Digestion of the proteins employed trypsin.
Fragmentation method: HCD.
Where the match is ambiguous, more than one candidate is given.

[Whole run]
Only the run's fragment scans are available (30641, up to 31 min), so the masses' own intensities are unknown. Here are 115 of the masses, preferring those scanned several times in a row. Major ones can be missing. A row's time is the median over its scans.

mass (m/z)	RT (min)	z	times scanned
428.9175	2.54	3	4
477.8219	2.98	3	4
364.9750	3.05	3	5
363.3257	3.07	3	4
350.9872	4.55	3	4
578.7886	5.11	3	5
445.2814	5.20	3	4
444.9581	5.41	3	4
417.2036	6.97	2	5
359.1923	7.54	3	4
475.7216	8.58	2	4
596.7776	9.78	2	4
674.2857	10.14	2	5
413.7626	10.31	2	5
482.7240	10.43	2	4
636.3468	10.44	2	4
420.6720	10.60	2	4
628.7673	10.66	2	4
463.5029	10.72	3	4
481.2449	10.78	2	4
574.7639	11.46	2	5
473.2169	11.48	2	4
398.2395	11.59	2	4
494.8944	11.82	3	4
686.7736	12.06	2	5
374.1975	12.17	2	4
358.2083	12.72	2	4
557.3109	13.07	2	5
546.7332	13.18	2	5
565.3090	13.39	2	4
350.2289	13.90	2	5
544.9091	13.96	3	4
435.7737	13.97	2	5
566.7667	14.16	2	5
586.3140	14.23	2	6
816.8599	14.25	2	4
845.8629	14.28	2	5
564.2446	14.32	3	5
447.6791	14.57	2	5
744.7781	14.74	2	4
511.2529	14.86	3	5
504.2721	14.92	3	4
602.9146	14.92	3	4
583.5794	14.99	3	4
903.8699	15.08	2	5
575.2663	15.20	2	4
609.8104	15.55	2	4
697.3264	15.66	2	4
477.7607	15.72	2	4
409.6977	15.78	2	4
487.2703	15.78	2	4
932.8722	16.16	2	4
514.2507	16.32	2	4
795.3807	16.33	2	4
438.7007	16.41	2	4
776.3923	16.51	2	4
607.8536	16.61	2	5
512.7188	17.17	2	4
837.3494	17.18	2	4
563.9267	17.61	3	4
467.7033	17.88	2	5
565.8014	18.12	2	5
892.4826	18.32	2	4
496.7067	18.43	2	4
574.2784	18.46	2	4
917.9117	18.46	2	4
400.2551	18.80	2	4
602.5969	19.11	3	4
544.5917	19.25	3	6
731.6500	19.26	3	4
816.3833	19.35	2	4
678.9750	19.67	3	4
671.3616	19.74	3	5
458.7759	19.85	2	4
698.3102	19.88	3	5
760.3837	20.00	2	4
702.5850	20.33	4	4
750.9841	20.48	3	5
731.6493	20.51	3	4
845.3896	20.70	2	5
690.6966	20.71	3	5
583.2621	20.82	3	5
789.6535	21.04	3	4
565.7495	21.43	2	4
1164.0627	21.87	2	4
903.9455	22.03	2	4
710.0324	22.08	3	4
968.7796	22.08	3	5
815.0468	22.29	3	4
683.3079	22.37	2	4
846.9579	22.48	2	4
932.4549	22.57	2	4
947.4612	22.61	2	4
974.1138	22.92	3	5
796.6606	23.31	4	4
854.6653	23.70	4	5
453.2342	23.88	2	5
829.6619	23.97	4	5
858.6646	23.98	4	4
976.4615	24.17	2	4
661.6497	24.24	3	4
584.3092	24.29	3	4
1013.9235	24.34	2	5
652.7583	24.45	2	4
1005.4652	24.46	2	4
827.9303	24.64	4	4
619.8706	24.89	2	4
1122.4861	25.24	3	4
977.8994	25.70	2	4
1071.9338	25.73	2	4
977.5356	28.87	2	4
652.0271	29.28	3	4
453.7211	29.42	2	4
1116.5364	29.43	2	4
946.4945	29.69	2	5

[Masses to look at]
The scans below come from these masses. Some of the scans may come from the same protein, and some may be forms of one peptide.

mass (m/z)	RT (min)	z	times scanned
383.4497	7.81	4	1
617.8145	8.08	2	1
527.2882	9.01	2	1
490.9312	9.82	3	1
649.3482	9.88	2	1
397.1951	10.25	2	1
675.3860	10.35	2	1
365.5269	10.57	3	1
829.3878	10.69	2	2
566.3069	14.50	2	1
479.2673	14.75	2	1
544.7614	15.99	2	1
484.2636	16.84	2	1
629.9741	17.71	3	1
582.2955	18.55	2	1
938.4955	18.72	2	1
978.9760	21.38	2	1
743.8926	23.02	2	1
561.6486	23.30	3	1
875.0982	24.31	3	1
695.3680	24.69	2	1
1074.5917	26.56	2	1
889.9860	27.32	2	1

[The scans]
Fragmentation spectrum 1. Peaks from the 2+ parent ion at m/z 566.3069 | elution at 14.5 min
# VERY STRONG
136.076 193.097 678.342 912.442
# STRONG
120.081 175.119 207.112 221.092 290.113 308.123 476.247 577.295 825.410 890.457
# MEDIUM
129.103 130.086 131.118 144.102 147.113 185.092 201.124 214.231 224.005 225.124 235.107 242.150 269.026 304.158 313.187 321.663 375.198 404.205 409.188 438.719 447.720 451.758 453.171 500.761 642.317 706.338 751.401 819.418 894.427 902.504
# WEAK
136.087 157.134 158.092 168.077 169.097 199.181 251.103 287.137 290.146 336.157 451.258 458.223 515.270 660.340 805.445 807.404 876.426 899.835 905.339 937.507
Annotated peaks: y1 (175.119) | y2 (290.146) | y4 (476.247) | y5 (577.295) | y6 (706.338) | y7 (819.418) | y8 (890.457) | b2 (242.150) | b3 (313.187) | y1-NH3 (158.092) | y9-H2O^2+ (500.761) | b2-NH3 (225.124)
Suggested sequence: LQALETVSDR
Estimated probability: 99%
Likely co-fragmented peptide: GYSFTTTAER [z=2] - b2 (221.092) | b3 (308.123) | y3 (375.198) | y6 (678.342) | y7 (825.410) | y8 (912.442)

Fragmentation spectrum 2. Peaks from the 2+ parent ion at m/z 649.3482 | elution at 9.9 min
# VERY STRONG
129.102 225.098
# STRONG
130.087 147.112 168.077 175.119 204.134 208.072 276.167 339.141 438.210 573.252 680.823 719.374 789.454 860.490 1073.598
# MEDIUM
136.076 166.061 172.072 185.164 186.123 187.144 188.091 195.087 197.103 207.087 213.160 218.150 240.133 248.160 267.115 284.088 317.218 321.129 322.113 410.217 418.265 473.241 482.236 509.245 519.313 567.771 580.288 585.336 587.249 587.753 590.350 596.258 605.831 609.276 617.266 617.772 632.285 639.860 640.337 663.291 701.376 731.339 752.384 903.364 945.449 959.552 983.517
Annotated peaks: y1 (147.112) | y2 (204.134) | y3 (317.218) | y4 (418.265) | y5 (519.313) | y6 (590.350) | y8 (789.454) | y9 (860.490) | y10 (959.552) | y11 (1073.598) | y12^2+ (605.831) | b2 (225.098) | b3 (339.141) | b4 (438.210) | b5 (509.245) | b6 (580.288) | y1-H2O (129.102) | y1-NH3 (130.087) | y2-H2O (186.123) | y7-NH3 (701.376) | b2-H2O (207.087) | b3-H2O (321.129) | b3-NH3 (322.113) | b10-H2O^2+ (482.236) | a2 (197.103) | a4 (410.217) | precursor-H2O^2+ (640.337)
Suggested sequence: SHNVAAQATTLGK
Estimated probability: 99%

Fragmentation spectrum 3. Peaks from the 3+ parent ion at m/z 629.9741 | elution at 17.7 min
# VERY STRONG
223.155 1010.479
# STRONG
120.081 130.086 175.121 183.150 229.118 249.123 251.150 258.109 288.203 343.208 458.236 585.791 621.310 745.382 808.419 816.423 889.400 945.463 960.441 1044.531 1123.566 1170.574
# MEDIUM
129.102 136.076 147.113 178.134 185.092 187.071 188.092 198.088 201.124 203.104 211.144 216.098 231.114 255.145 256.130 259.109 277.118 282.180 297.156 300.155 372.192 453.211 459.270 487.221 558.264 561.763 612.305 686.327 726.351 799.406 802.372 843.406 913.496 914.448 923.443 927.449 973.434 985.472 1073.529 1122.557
Annotated peaks: y1 (147.113) | y8 (802.372) | y9 (889.400) | y10 (960.441) | y11 (1073.529) | y12 (1170.574) | y12^2+ (585.791) | y13^2+ (621.310) | b2 (277.118) | y1-H2O (129.102) | y1-NH3 (130.086) | y13-H2O^2+ (612.305) | b2-H2O (259.109) | b3-H2O (372.192) | b4-H2O (487.221) | a2 (249.123) | int(ASG-H2O) (198.088) | int(ASG) (216.098) | int(DAA) (258.109) | int(APL) (282.180) | int(LDA) (300.155) | immonium F (120.081)
Suggested sequence: EFLDAAAPLASGSHADSTK
Estimated probability: 90%
Likely co-fragmented peptide: HISDLYEDLR [z=2] - b2 (251.150) | y2 (288.203) | b4 (453.211) | y6 (808.419) | y7 (923.443) | y8 (1010.479) | y9 (1123.566)

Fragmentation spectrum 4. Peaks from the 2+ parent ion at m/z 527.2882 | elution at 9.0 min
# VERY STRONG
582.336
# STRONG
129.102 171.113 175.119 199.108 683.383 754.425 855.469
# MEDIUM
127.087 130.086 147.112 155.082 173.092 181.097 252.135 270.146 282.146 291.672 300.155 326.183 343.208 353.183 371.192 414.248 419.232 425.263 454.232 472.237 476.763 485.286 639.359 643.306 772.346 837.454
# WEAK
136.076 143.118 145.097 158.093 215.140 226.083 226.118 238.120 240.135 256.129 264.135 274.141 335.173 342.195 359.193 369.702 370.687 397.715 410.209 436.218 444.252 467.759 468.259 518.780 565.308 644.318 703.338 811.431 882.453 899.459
Annotated peaks: y1 (175.119) | y3 (343.208) | y4 (414.248) | y5 (485.286) | y6 (582.336) | y6^2+ (291.672) | y7 (683.383) | y7^2+ (342.195) | y8 (754.425) | y9 (855.469) | y10^2+ (476.763) | b2 (199.108) | b3 (300.155) | b4 (371.192) | b5 (472.237) | y1-NH3 (158.093) | y3-NH3 (326.183) | y5-NH3 (468.259) | y6-NH3 (565.308) | y9-H2O (837.454) | y9-H2O^2+ (419.232) | y10-H2O^2+ (467.759) | b2-H2O (181.097) | b3-H2O (282.146) | b4-H2O (353.183) | b5-H2O (454.232) | a2 (171.113) | precursor-NH3^2+ (518.780) | int(TA-CO) (145.097) | int(TA-H2O) (155.082) | int(TA) (173.092) | int(PAA) (240.135) | int(PTA-H2O) (252.135) | int(TAT-H2O) (256.129) | int(PTA) (270.146) | int(TAT) (274.141)
Suggested sequence: TPTATPAAPAR
Estimated probability: 99%

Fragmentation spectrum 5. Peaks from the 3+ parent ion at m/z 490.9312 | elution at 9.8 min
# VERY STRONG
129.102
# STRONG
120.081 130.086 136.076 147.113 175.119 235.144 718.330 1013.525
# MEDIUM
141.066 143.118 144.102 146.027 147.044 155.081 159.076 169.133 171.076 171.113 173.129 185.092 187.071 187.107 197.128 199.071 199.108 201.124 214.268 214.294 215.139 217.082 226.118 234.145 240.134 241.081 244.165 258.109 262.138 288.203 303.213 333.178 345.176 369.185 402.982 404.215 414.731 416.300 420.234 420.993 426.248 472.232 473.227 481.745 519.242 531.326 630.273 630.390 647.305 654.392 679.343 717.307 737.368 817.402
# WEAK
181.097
Annotated peaks: y1 (147.113) | y2 (262.138) | y3 (333.178) | y4 (404.215) | y5 (519.242) | y6 (647.305) | y7 (718.330) | y8 (817.402) | y10 (1013.525) | y13^2+ (679.343) | b2 (201.124) | b6 (654.392) | y1-H2O (129.102) | y1-NH3 (130.086) | y6-NH3 (630.273) | a2 (173.129) | int(DAA) (258.109) | int(SEK) (345.176)
Suggested sequence: ISEKPVVAQDAADK
Estimated probability: 99%

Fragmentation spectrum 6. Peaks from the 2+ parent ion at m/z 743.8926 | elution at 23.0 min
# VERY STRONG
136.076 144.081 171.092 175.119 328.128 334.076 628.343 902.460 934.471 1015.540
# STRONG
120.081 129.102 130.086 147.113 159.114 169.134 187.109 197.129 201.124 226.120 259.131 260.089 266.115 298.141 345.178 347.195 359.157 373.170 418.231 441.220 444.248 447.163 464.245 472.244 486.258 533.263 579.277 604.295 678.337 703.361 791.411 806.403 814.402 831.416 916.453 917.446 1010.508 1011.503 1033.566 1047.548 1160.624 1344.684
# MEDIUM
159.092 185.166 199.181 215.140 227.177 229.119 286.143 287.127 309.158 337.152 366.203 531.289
Annotated peaks: y1 (147.113) | y3 (347.195) | y4 (418.231) | y5 (533.263) | y6 (604.295) | y7 (703.361) | y8 (831.416) | y9 (902.460) | y10 (1015.540) | b2 (187.109) | b4 (359.157) | b5 (472.244) | y1-H2O (129.102) | y1-NH3 (130.086) | y2-NH3 (259.131) | y8-NH3 (814.402) | b3-H2O (226.120) | a2 (159.114) | a5 (444.248) | int(SGD) (260.089) | int(GDI) (286.143) | int(SGDI) (373.170)
Suggested sequence: VSGDILAQVADAAEK
Estimated probability: 99%

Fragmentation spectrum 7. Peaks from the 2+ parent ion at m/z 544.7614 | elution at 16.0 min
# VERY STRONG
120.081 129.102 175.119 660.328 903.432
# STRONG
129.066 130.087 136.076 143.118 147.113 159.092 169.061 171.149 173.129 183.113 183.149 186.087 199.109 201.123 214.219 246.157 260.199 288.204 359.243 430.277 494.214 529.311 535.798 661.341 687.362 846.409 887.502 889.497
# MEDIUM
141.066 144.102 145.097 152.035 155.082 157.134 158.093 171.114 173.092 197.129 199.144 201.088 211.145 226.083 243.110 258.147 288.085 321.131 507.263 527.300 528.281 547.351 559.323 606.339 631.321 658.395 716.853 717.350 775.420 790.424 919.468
Annotated peaks: y1 (175.119) | y2 (246.157) | y3 (359.243) | y4 (430.277) | y6 (660.328) | y7 (846.409) | y8 (903.432) | b2 (186.087) | b3 (243.110) | y5-H2O (527.300) | y5-NH3 (528.281) | b2-NH3 (169.061) | b3-NH3 (226.083) | a2 (158.093) | immonium W (159.092)
Suggested sequence: GQGWDDAIAR
Estimated probability: 99%

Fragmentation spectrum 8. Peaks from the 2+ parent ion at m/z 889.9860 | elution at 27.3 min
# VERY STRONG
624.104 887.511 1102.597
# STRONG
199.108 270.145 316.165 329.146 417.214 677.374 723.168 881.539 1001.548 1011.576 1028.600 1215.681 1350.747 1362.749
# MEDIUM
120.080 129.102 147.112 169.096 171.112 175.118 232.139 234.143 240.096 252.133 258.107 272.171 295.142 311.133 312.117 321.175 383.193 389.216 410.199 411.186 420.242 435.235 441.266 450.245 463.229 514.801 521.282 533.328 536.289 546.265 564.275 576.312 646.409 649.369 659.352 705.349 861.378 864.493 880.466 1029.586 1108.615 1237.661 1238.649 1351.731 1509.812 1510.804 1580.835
Annotated peaks: y1 (147.112) | y2 (234.143) | y3 (321.175) | y4 (420.242) | y5 (533.328) | y6 (646.409) | y10 (1108.615) | y11 (1237.661) | y12 (1350.747) | b2 (258.107) | b3 (329.146) | y1-H2O (129.102) | b2-H2O (240.096) | b3-H2O (311.133) | b3-NH3 (312.117) | b4-H2O (410.199) | b4-NH3 (411.186) | precursor-H2O^2+ (880.466)
Suggested sequence: QEAVLEDAYILLVSSK picked at isotope +1
Estimated probability: 99%

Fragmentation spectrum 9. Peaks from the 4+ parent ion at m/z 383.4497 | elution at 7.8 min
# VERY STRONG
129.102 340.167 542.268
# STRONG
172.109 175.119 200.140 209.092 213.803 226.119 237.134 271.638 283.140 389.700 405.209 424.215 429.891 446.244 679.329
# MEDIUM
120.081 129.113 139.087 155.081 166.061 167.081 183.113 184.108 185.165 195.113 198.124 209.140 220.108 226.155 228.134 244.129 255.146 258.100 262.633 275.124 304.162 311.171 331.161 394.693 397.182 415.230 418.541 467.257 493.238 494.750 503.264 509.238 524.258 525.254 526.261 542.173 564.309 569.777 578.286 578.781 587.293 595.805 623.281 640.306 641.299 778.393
Annotated peaks: y1 (175.119) | y2 (304.162) | y3 (405.209) | y4 (542.268) | y4^2+ (271.638) | y5 (679.329) | y5^2+ (340.167) | y6 (778.393) | y6^2+ (389.700) | y7^2+ (446.244) | y8^2+ (503.264) | y10^2+ (595.805) | y11^3+ (429.891) | b2 (244.129) | b5 (526.261) | b6 (640.306) | y4-H2O (524.258) | y4-H2O^2+ (262.633) | y5-H2O^2+ (331.161) | y8-NH3^2+ (494.750) | y10-NH3^2+ (587.293) | b2-H2O (226.119) | b5-NH3 (509.238) | b6-NH3 (623.281) | int(PG) (155.081) | int(NL-CO) (200.140) | int(VH-CO) (209.140) | int(KP) (226.155) | int(NL) (228.134) | int(VH) (237.134) | int(HH) (275.124) | int(PGQ) (283.140) | int(PGQN) (397.182) | immonium R (129.113)
Suggested sequence: DKPGQNLVHHTER
Estimated probability: 98%

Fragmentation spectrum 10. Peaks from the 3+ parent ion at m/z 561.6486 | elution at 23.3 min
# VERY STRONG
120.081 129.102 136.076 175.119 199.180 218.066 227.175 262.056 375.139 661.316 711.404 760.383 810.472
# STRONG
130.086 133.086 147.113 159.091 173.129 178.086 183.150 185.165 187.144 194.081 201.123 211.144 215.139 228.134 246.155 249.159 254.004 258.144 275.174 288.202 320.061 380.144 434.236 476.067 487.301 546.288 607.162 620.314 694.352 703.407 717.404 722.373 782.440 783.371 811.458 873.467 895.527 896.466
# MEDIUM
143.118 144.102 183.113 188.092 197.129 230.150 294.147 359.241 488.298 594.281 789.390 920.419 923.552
Annotated peaks: y1 (147.113) | y2 (275.174) | y5 (546.288) | y6 (661.316) | y7 (760.383) | y8 (873.467) | b5^2+ (249.159) | b7 (711.404) | b8 (810.472) | b9 (923.552) | y1-H2O (129.102) | y1-NH3 (130.086) | y2-NH3 (258.144) | y15-H2O^2+ (782.440)
Suggested sequence: TGKPLVDVIVDAAEQK
Estimated probability: 99%

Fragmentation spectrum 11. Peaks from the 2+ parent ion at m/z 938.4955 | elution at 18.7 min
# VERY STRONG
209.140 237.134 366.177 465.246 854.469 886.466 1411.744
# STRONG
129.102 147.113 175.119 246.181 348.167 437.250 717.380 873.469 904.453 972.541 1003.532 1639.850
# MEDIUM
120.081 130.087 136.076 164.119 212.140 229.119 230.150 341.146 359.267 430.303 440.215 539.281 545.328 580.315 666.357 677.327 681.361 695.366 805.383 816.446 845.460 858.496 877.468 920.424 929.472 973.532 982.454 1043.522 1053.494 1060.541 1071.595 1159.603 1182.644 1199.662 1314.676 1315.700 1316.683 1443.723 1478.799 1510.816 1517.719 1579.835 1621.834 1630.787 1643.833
Annotated peaks: y1 (147.113) | y2 (246.181) | y3 (359.267) | y4 (430.303) | y5 (545.328) | y7 (717.380) | y8 (816.446) | y9 (873.469) | y10 (972.541) | y11 (1071.595) | y12 (1199.662) | y13 (1314.676) | y14 (1411.744) | y15 (1510.816) | y16 (1639.850) | b2 (237.134) | b3 (366.177) | b4 (465.246) | b6 (677.327) | b7 (805.383) | b8 (904.453) | b9 (1003.532) | b10 (1060.541) | b11 (1159.603) | b11^2+ (580.315) | b15 (1517.719) | y1-H2O (129.102) | y1-NH3 (130.087) | y12-NH3 (1182.644) | y16-H2O (1621.834) | b3-H2O (348.167) | b10-NH3 (1043.522) | a2 (209.140) | a4 (437.250) | int(VE) (229.119) | int(PDQ) (341.146) | int(VPDQ) (440.215) | int(PDQVV) (539.281)
Suggested sequence: HVEVPDQVVGVGDDALVK
Estimated probability: 99%

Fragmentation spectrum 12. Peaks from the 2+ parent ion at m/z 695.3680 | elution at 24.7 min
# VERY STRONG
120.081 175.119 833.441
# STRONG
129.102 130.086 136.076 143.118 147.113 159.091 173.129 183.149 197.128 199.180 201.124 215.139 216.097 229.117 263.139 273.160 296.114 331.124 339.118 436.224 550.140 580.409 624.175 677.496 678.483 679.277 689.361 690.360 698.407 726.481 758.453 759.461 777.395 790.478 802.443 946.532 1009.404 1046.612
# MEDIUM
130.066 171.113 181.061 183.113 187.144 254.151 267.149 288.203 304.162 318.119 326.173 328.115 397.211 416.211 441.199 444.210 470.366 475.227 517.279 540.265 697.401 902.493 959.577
Annotated peaks: y1 (147.113) | y7 (833.441) | y8 (946.532) | b2 (216.097) | b3 (331.124) | b4 (444.210) | y1-H2O (129.102) | y1-NH3 (130.086) | b5-NH3 (540.265) | a4 (416.211) | int(LPD) (326.173) | int(PDD) (328.115) | int(LPDD) (441.199) | immonium F (120.081)
Suggested sequence: SQDLLPDDLVFK
Estimated probability: 90%

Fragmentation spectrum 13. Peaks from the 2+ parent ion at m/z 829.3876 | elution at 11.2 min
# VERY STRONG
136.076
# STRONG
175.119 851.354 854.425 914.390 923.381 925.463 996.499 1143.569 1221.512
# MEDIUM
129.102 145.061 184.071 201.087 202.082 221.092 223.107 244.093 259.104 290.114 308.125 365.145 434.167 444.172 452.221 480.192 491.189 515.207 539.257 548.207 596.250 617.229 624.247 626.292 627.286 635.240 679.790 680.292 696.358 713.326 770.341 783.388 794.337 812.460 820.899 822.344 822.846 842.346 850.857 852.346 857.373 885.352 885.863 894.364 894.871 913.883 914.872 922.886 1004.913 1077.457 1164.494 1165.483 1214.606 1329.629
Annotated peaks: y1 (175.119) | y6 (696.358) | y7 (783.388) | y8 (854.425) | y9 (925.463) | y10 (996.499) | y11 (1143.569) | y12 (1214.606) | y13 (1329.629) | b2 (201.087) | b4 (444.172) | b5 (515.207) | b9-H2O (857.373)
Suggested sequence: AEQDAFAAASHQNAAR
Estimated probability: 99%
Likely co-fragmented peptide: GSYGSGGSSYGSGGGSYGSGGGGGGHGSYGSGSSSGGYR [z=4] - b2 (145.061) | b3 (308.125) | b4 (365.145) | y5 (539.257) | y6 (626.292) | y7 (713.326) | y8 (770.341) | y11 (1077.457) | y12 (1164.494) | y13 (1221.512)

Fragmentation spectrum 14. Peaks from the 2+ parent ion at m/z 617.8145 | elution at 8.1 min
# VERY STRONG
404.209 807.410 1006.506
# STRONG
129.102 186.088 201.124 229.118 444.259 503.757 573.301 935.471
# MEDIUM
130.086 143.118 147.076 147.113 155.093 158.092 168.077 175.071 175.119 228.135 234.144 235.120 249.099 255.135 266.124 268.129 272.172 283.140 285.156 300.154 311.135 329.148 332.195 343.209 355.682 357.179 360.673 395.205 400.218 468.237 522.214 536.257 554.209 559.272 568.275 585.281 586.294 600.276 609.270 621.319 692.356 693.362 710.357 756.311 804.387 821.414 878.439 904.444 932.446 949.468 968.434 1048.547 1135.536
Annotated peaks: y1 (175.119) | y2 (272.172) | y3 (343.209) | y4 (444.259) | y5 (573.301) | y6 (710.357) | y6^2+ (355.682) | y7 (807.410) | y7^2+ (404.209) | y8 (878.439) | y9 (935.471) | y9^2+ (468.237) | y10 (1006.506) | y10^2+ (503.757) | y11 (1135.536) | y11^2+ (568.275) | b2 (229.118) | b3 (300.154) | b4 (357.179) | y1-NH3 (158.092) | y6-H2O (692.356) | y7-H2O^2+ (395.205) | y11-H2O^2+ (559.272) | a2 (201.124) | int(PH) (235.120) | int(EAGA) (329.148)
Suggested sequence: VEAGAPHETAPR
Estimated probability: 99%

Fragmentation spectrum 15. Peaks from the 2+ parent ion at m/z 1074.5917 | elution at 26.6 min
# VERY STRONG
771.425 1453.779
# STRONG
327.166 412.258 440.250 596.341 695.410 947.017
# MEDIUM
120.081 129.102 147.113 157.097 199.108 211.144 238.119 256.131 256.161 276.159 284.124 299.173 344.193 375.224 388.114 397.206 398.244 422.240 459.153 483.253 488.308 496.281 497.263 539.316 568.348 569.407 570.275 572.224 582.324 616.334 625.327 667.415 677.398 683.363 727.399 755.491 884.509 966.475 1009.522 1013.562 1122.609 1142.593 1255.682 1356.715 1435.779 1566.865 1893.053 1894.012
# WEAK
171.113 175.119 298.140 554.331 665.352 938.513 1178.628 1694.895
Annotated peaks: y1 (147.113) | y2 (276.159) | y3 (375.224) | y4 (488.308) | y7 (771.425) | y8 (884.509) | y9 (1013.562) | y10 (1142.593) | y11 (1255.682) | y12 (1356.715) | y13 (1453.779) | y13^2+ (727.399) | y14 (1566.865) | y18^2+ (947.017) | b2 (157.097) | b7 (582.324) | b8 (695.410) | y13-H2O (1435.779) | b8-H2O (677.398) | a2 (129.102) | a7 (554.331) | a8 (667.415) | int(PT-CO) (171.113) | int(PT) (199.108) | int(LP) (211.144) | int(PTG-H2O) (238.119) | int(PTG) (256.131) | int(PAD) (284.124) | int(PTGA) (327.166) | int(IPAD) (397.206) | int(PTGAL) (440.250) | int(PTIEE) (570.275) | int(PTIEEI) (683.363)
Suggested sequence: GVVPTGALPTIEEIPADLVEK
Estimated probability: 99%

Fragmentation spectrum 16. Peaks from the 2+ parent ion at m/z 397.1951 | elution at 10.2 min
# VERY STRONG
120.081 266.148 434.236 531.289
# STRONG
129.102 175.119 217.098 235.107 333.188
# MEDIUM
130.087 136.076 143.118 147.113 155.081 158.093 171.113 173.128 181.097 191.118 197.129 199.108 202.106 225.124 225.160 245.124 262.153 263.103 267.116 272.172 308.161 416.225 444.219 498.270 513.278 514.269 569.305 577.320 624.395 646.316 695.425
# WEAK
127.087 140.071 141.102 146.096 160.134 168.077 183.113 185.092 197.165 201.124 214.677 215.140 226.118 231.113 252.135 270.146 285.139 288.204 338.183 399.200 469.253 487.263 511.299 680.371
Annotated peaks: y1 (175.119) | y2 (262.153) | y3 (333.188) | y4 (434.236) | y5 (531.289) | y5^2+ (266.148) | y6 (646.316) | b2 (263.103) | y1-NH3 (158.093) | y2-NH3 (245.124) | y4-H2O (416.225) | y5-H2O (513.278) | a2 (235.107) | int(PT-CO) (171.113) | int(PT-H2O) (181.097) | int(PT) (199.108) | int(PTA-H2O) (252.135) | int(PTA) (270.146) | immonium F (120.081)
Suggested sequence: FDPTASR
Estimated probability: 99%

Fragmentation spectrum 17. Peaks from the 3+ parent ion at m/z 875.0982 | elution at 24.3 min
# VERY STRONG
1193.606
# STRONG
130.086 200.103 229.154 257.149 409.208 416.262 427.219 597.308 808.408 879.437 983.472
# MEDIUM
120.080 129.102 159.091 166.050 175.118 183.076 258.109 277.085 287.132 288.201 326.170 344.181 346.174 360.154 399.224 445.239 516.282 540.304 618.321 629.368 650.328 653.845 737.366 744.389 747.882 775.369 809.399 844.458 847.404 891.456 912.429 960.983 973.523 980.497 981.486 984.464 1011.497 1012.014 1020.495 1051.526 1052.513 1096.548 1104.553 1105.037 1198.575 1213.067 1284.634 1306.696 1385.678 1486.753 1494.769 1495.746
Annotated peaks: y1 (175.118) | y5 (618.321) | y8 (973.523) | y11 (1284.634) | y12 (1385.678) | y13 (1486.753) | y17^2+ (960.983) | y18^2+ (1011.497) | y19^2+ (1104.553) | b2 (200.103) | b3 (287.132) | b2-NH3 (183.076) | immonium F (120.080) | immonium W (159.091)
Suggested sequence: AQSEWTSFTVTTSSHELINEISR
Estimated probability: 90%

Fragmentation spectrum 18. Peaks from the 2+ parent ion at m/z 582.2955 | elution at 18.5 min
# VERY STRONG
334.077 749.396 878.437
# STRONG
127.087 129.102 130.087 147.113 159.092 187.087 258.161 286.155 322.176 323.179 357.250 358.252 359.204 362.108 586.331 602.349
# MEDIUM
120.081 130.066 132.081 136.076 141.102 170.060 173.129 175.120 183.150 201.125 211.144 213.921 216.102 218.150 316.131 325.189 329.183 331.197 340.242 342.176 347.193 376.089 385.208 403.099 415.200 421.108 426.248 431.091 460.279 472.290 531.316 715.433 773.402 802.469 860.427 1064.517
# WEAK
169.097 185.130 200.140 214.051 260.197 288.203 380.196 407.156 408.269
Annotated peaks: y1 (175.120) | y3 (359.204) | y4 (472.290) | y5 (586.331) | y6 (749.396) | y7 (878.437) | y8 (1064.517) | b2 (286.155) | b3 (415.200) | y3-NH3 (342.176) | y7-H2O (860.427) | a2 (258.161) | int(NLP) (325.189) | int(EYN) (407.156) | immonium Y (136.076) | immonium W (159.092)
Suggested sequence: VWEYNLPSR
Estimated probability: 99%

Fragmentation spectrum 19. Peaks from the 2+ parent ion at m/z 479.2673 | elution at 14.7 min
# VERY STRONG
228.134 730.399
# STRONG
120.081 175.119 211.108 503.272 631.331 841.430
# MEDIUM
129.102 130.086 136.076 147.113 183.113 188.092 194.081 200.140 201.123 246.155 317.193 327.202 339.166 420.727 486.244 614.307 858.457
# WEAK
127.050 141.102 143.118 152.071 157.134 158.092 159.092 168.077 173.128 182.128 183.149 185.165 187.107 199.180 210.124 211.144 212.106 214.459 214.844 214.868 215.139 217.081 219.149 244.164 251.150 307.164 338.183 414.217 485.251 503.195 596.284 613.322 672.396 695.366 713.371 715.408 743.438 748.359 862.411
Annotated peaks: y1 (175.119) | y2 (246.155) | y3 (317.193) | y4 (503.272) | y5 (631.331) | y6 (730.399) | y7 (858.457) | b2 (228.134) | b3 (327.202) | y1-NH3 (158.092) | y4-NH3 (486.244) | y5-NH3 (614.307) | y6-NH3 (713.371) | y7-NH3 (841.430) | b2-H2O (210.124) | b2-NH3 (211.108) | a2 (200.140) | int(VQWA) (485.251) | immonium W (159.092)
Suggested sequence: VQVQWAAR
Estimated probability: 99%

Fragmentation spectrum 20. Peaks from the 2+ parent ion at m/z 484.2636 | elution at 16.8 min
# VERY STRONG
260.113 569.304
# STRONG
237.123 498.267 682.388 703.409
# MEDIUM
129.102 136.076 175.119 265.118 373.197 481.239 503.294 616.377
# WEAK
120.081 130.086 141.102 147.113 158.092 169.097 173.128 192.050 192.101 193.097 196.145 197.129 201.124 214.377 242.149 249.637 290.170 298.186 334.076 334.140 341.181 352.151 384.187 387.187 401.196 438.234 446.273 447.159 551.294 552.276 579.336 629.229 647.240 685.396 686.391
Annotated peaks: y1 (175.119) | y4 (446.273) | y5 (503.294) | y6 (616.377) | y7 (703.409) | b2 (265.118) | b3 (352.151) | y1-NH3 (158.092) | y7-H2O (685.396) | b3-H2O (334.140) | a2 (237.123) | immonium Y (136.076)
Suggested sequence: TYSLGSALR
Estimated probability: 90%

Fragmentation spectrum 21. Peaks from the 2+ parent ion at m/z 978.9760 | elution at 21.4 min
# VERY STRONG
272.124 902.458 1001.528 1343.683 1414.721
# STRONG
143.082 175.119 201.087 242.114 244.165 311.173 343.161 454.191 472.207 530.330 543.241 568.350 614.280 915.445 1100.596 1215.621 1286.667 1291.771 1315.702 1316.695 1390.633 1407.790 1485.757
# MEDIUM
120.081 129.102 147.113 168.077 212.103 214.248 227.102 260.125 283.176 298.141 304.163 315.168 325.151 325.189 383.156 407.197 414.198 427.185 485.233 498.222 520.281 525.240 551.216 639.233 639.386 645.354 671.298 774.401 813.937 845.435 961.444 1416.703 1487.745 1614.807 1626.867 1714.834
Annotated peaks: y1 (175.119) | y2 (304.163) | y4 (530.330) | y5 (645.354) | y6 (774.401) | y7 (845.435) | y8 (902.458) | y9 (1001.528) | y10 (1100.596) | y11 (1215.621) | y12 (1286.667) | y13 (1343.683) | y14 (1414.721) | y15 (1485.757) | y16 (1614.807) | b2 (143.082) | b3 (272.124) | b4 (343.161) | b5 (472.207) | b6 (543.241) | b7 (614.280) | b8 (671.298) | b4-H2O (325.151) | b5-H2O (454.191) | a4 (315.168) | int(AE) (201.087)
Suggested sequence: AAEAEAAGADVVGAEDLIER
Estimated probability: 99%

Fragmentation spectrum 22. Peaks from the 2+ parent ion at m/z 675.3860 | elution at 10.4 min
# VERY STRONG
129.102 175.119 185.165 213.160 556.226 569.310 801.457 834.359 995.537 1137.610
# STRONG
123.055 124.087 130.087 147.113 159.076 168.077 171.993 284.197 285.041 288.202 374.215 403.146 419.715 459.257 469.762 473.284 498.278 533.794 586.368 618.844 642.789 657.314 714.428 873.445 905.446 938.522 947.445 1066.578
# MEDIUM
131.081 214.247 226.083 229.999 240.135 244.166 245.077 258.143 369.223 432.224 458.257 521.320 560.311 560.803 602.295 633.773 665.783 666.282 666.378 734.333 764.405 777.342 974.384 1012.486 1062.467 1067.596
Annotated peaks: y1 (175.119) | y3 (374.215) | y4 (473.284) | y5 (586.368) | y6 (714.428) | y7 (801.457) | y8 (938.522) | y8^2+ (469.762) | y9 (995.537) | y9^2+ (498.278) | y10 (1066.578) | y10^2+ (533.794) | y11 (1137.610) | y11^2+ (569.310) | y12^2+ (618.844) | b2 (213.160) | b3 (284.197) | b8 (764.405) | y11-NH3^2+ (560.803) | a2 (185.165) | precursor-H2O^2+ (666.378)
Suggested sequence: IVAAGHSQLVAQR
Estimated probability: 99%

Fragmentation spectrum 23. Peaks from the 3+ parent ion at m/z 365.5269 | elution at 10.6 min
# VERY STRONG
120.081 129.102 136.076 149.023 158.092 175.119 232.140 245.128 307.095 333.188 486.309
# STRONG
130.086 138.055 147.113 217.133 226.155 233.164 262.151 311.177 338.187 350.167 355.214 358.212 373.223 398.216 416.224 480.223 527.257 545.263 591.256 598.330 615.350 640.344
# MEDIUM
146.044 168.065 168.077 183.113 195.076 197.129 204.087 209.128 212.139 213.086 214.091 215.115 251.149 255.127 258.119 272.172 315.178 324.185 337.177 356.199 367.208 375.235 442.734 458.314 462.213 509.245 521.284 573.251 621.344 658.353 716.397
Annotated peaks: y1 (175.119) | y2 (232.140) | y3 (333.188) | y4 (480.223) | b2 (226.155) | b3 (373.223) | b4 (486.309) | b5 (615.350) | y1-NH3 (158.092) | y2-NH3 (215.115) | y3-H2O (315.178) | y4-CH4SO (416.224) | y4-H2O (462.213) | y5-H2O (591.256) | y6-CH4SO (658.353) | b2-NH3 (209.128) | b3-H2O (355.214) | b3-NH3 (356.199) | a4 (458.314) | int(PF-CO) (217.133) | int(PF) (245.128) | int(PFI) (358.212) | immonium F (120.081)
Suggested sequence: KPFIEM[+15.9949]TGR
Estimated probability: 99%

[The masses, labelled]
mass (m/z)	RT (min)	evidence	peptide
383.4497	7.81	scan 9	DKPGQNLVHHTER
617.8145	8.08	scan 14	VEAGAPHETAPR
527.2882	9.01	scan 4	TPTATPAAPAR
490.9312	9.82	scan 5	ISEKPVVAQDAADK
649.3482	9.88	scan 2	SHNVAAQATTLGK
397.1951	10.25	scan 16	FDPTASR
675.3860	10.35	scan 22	IVAAGHSQLVAQR
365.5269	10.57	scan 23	KPFIEM[+15.9949]TGR
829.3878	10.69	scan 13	AEQDAFAAASHQNAAR
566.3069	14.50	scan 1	LQALETVSDR
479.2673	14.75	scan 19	VQVQWAAR
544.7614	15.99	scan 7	GQGWDDAIAR
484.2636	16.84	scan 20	TYSLGSALR
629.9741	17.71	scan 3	EFLDAAAPLASGSHADSTK
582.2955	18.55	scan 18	VWEYNLPSR
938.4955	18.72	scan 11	HVEVPDQVVGVGDDALVK
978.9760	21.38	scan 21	AAEAEAAGADVVGAEDLIER
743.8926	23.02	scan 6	VSGDILAQVADAAEK
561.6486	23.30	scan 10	TGKPLVDVIVDAAEQK
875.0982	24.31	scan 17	AQSEWTSFTVTTSSHELINEISR
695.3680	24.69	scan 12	SQDLLPDDLVFK
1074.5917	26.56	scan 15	GVVPTGALPTIEEIPADLVEK
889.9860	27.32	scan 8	QEAVLEDAYILLVSSK picked at isotope +1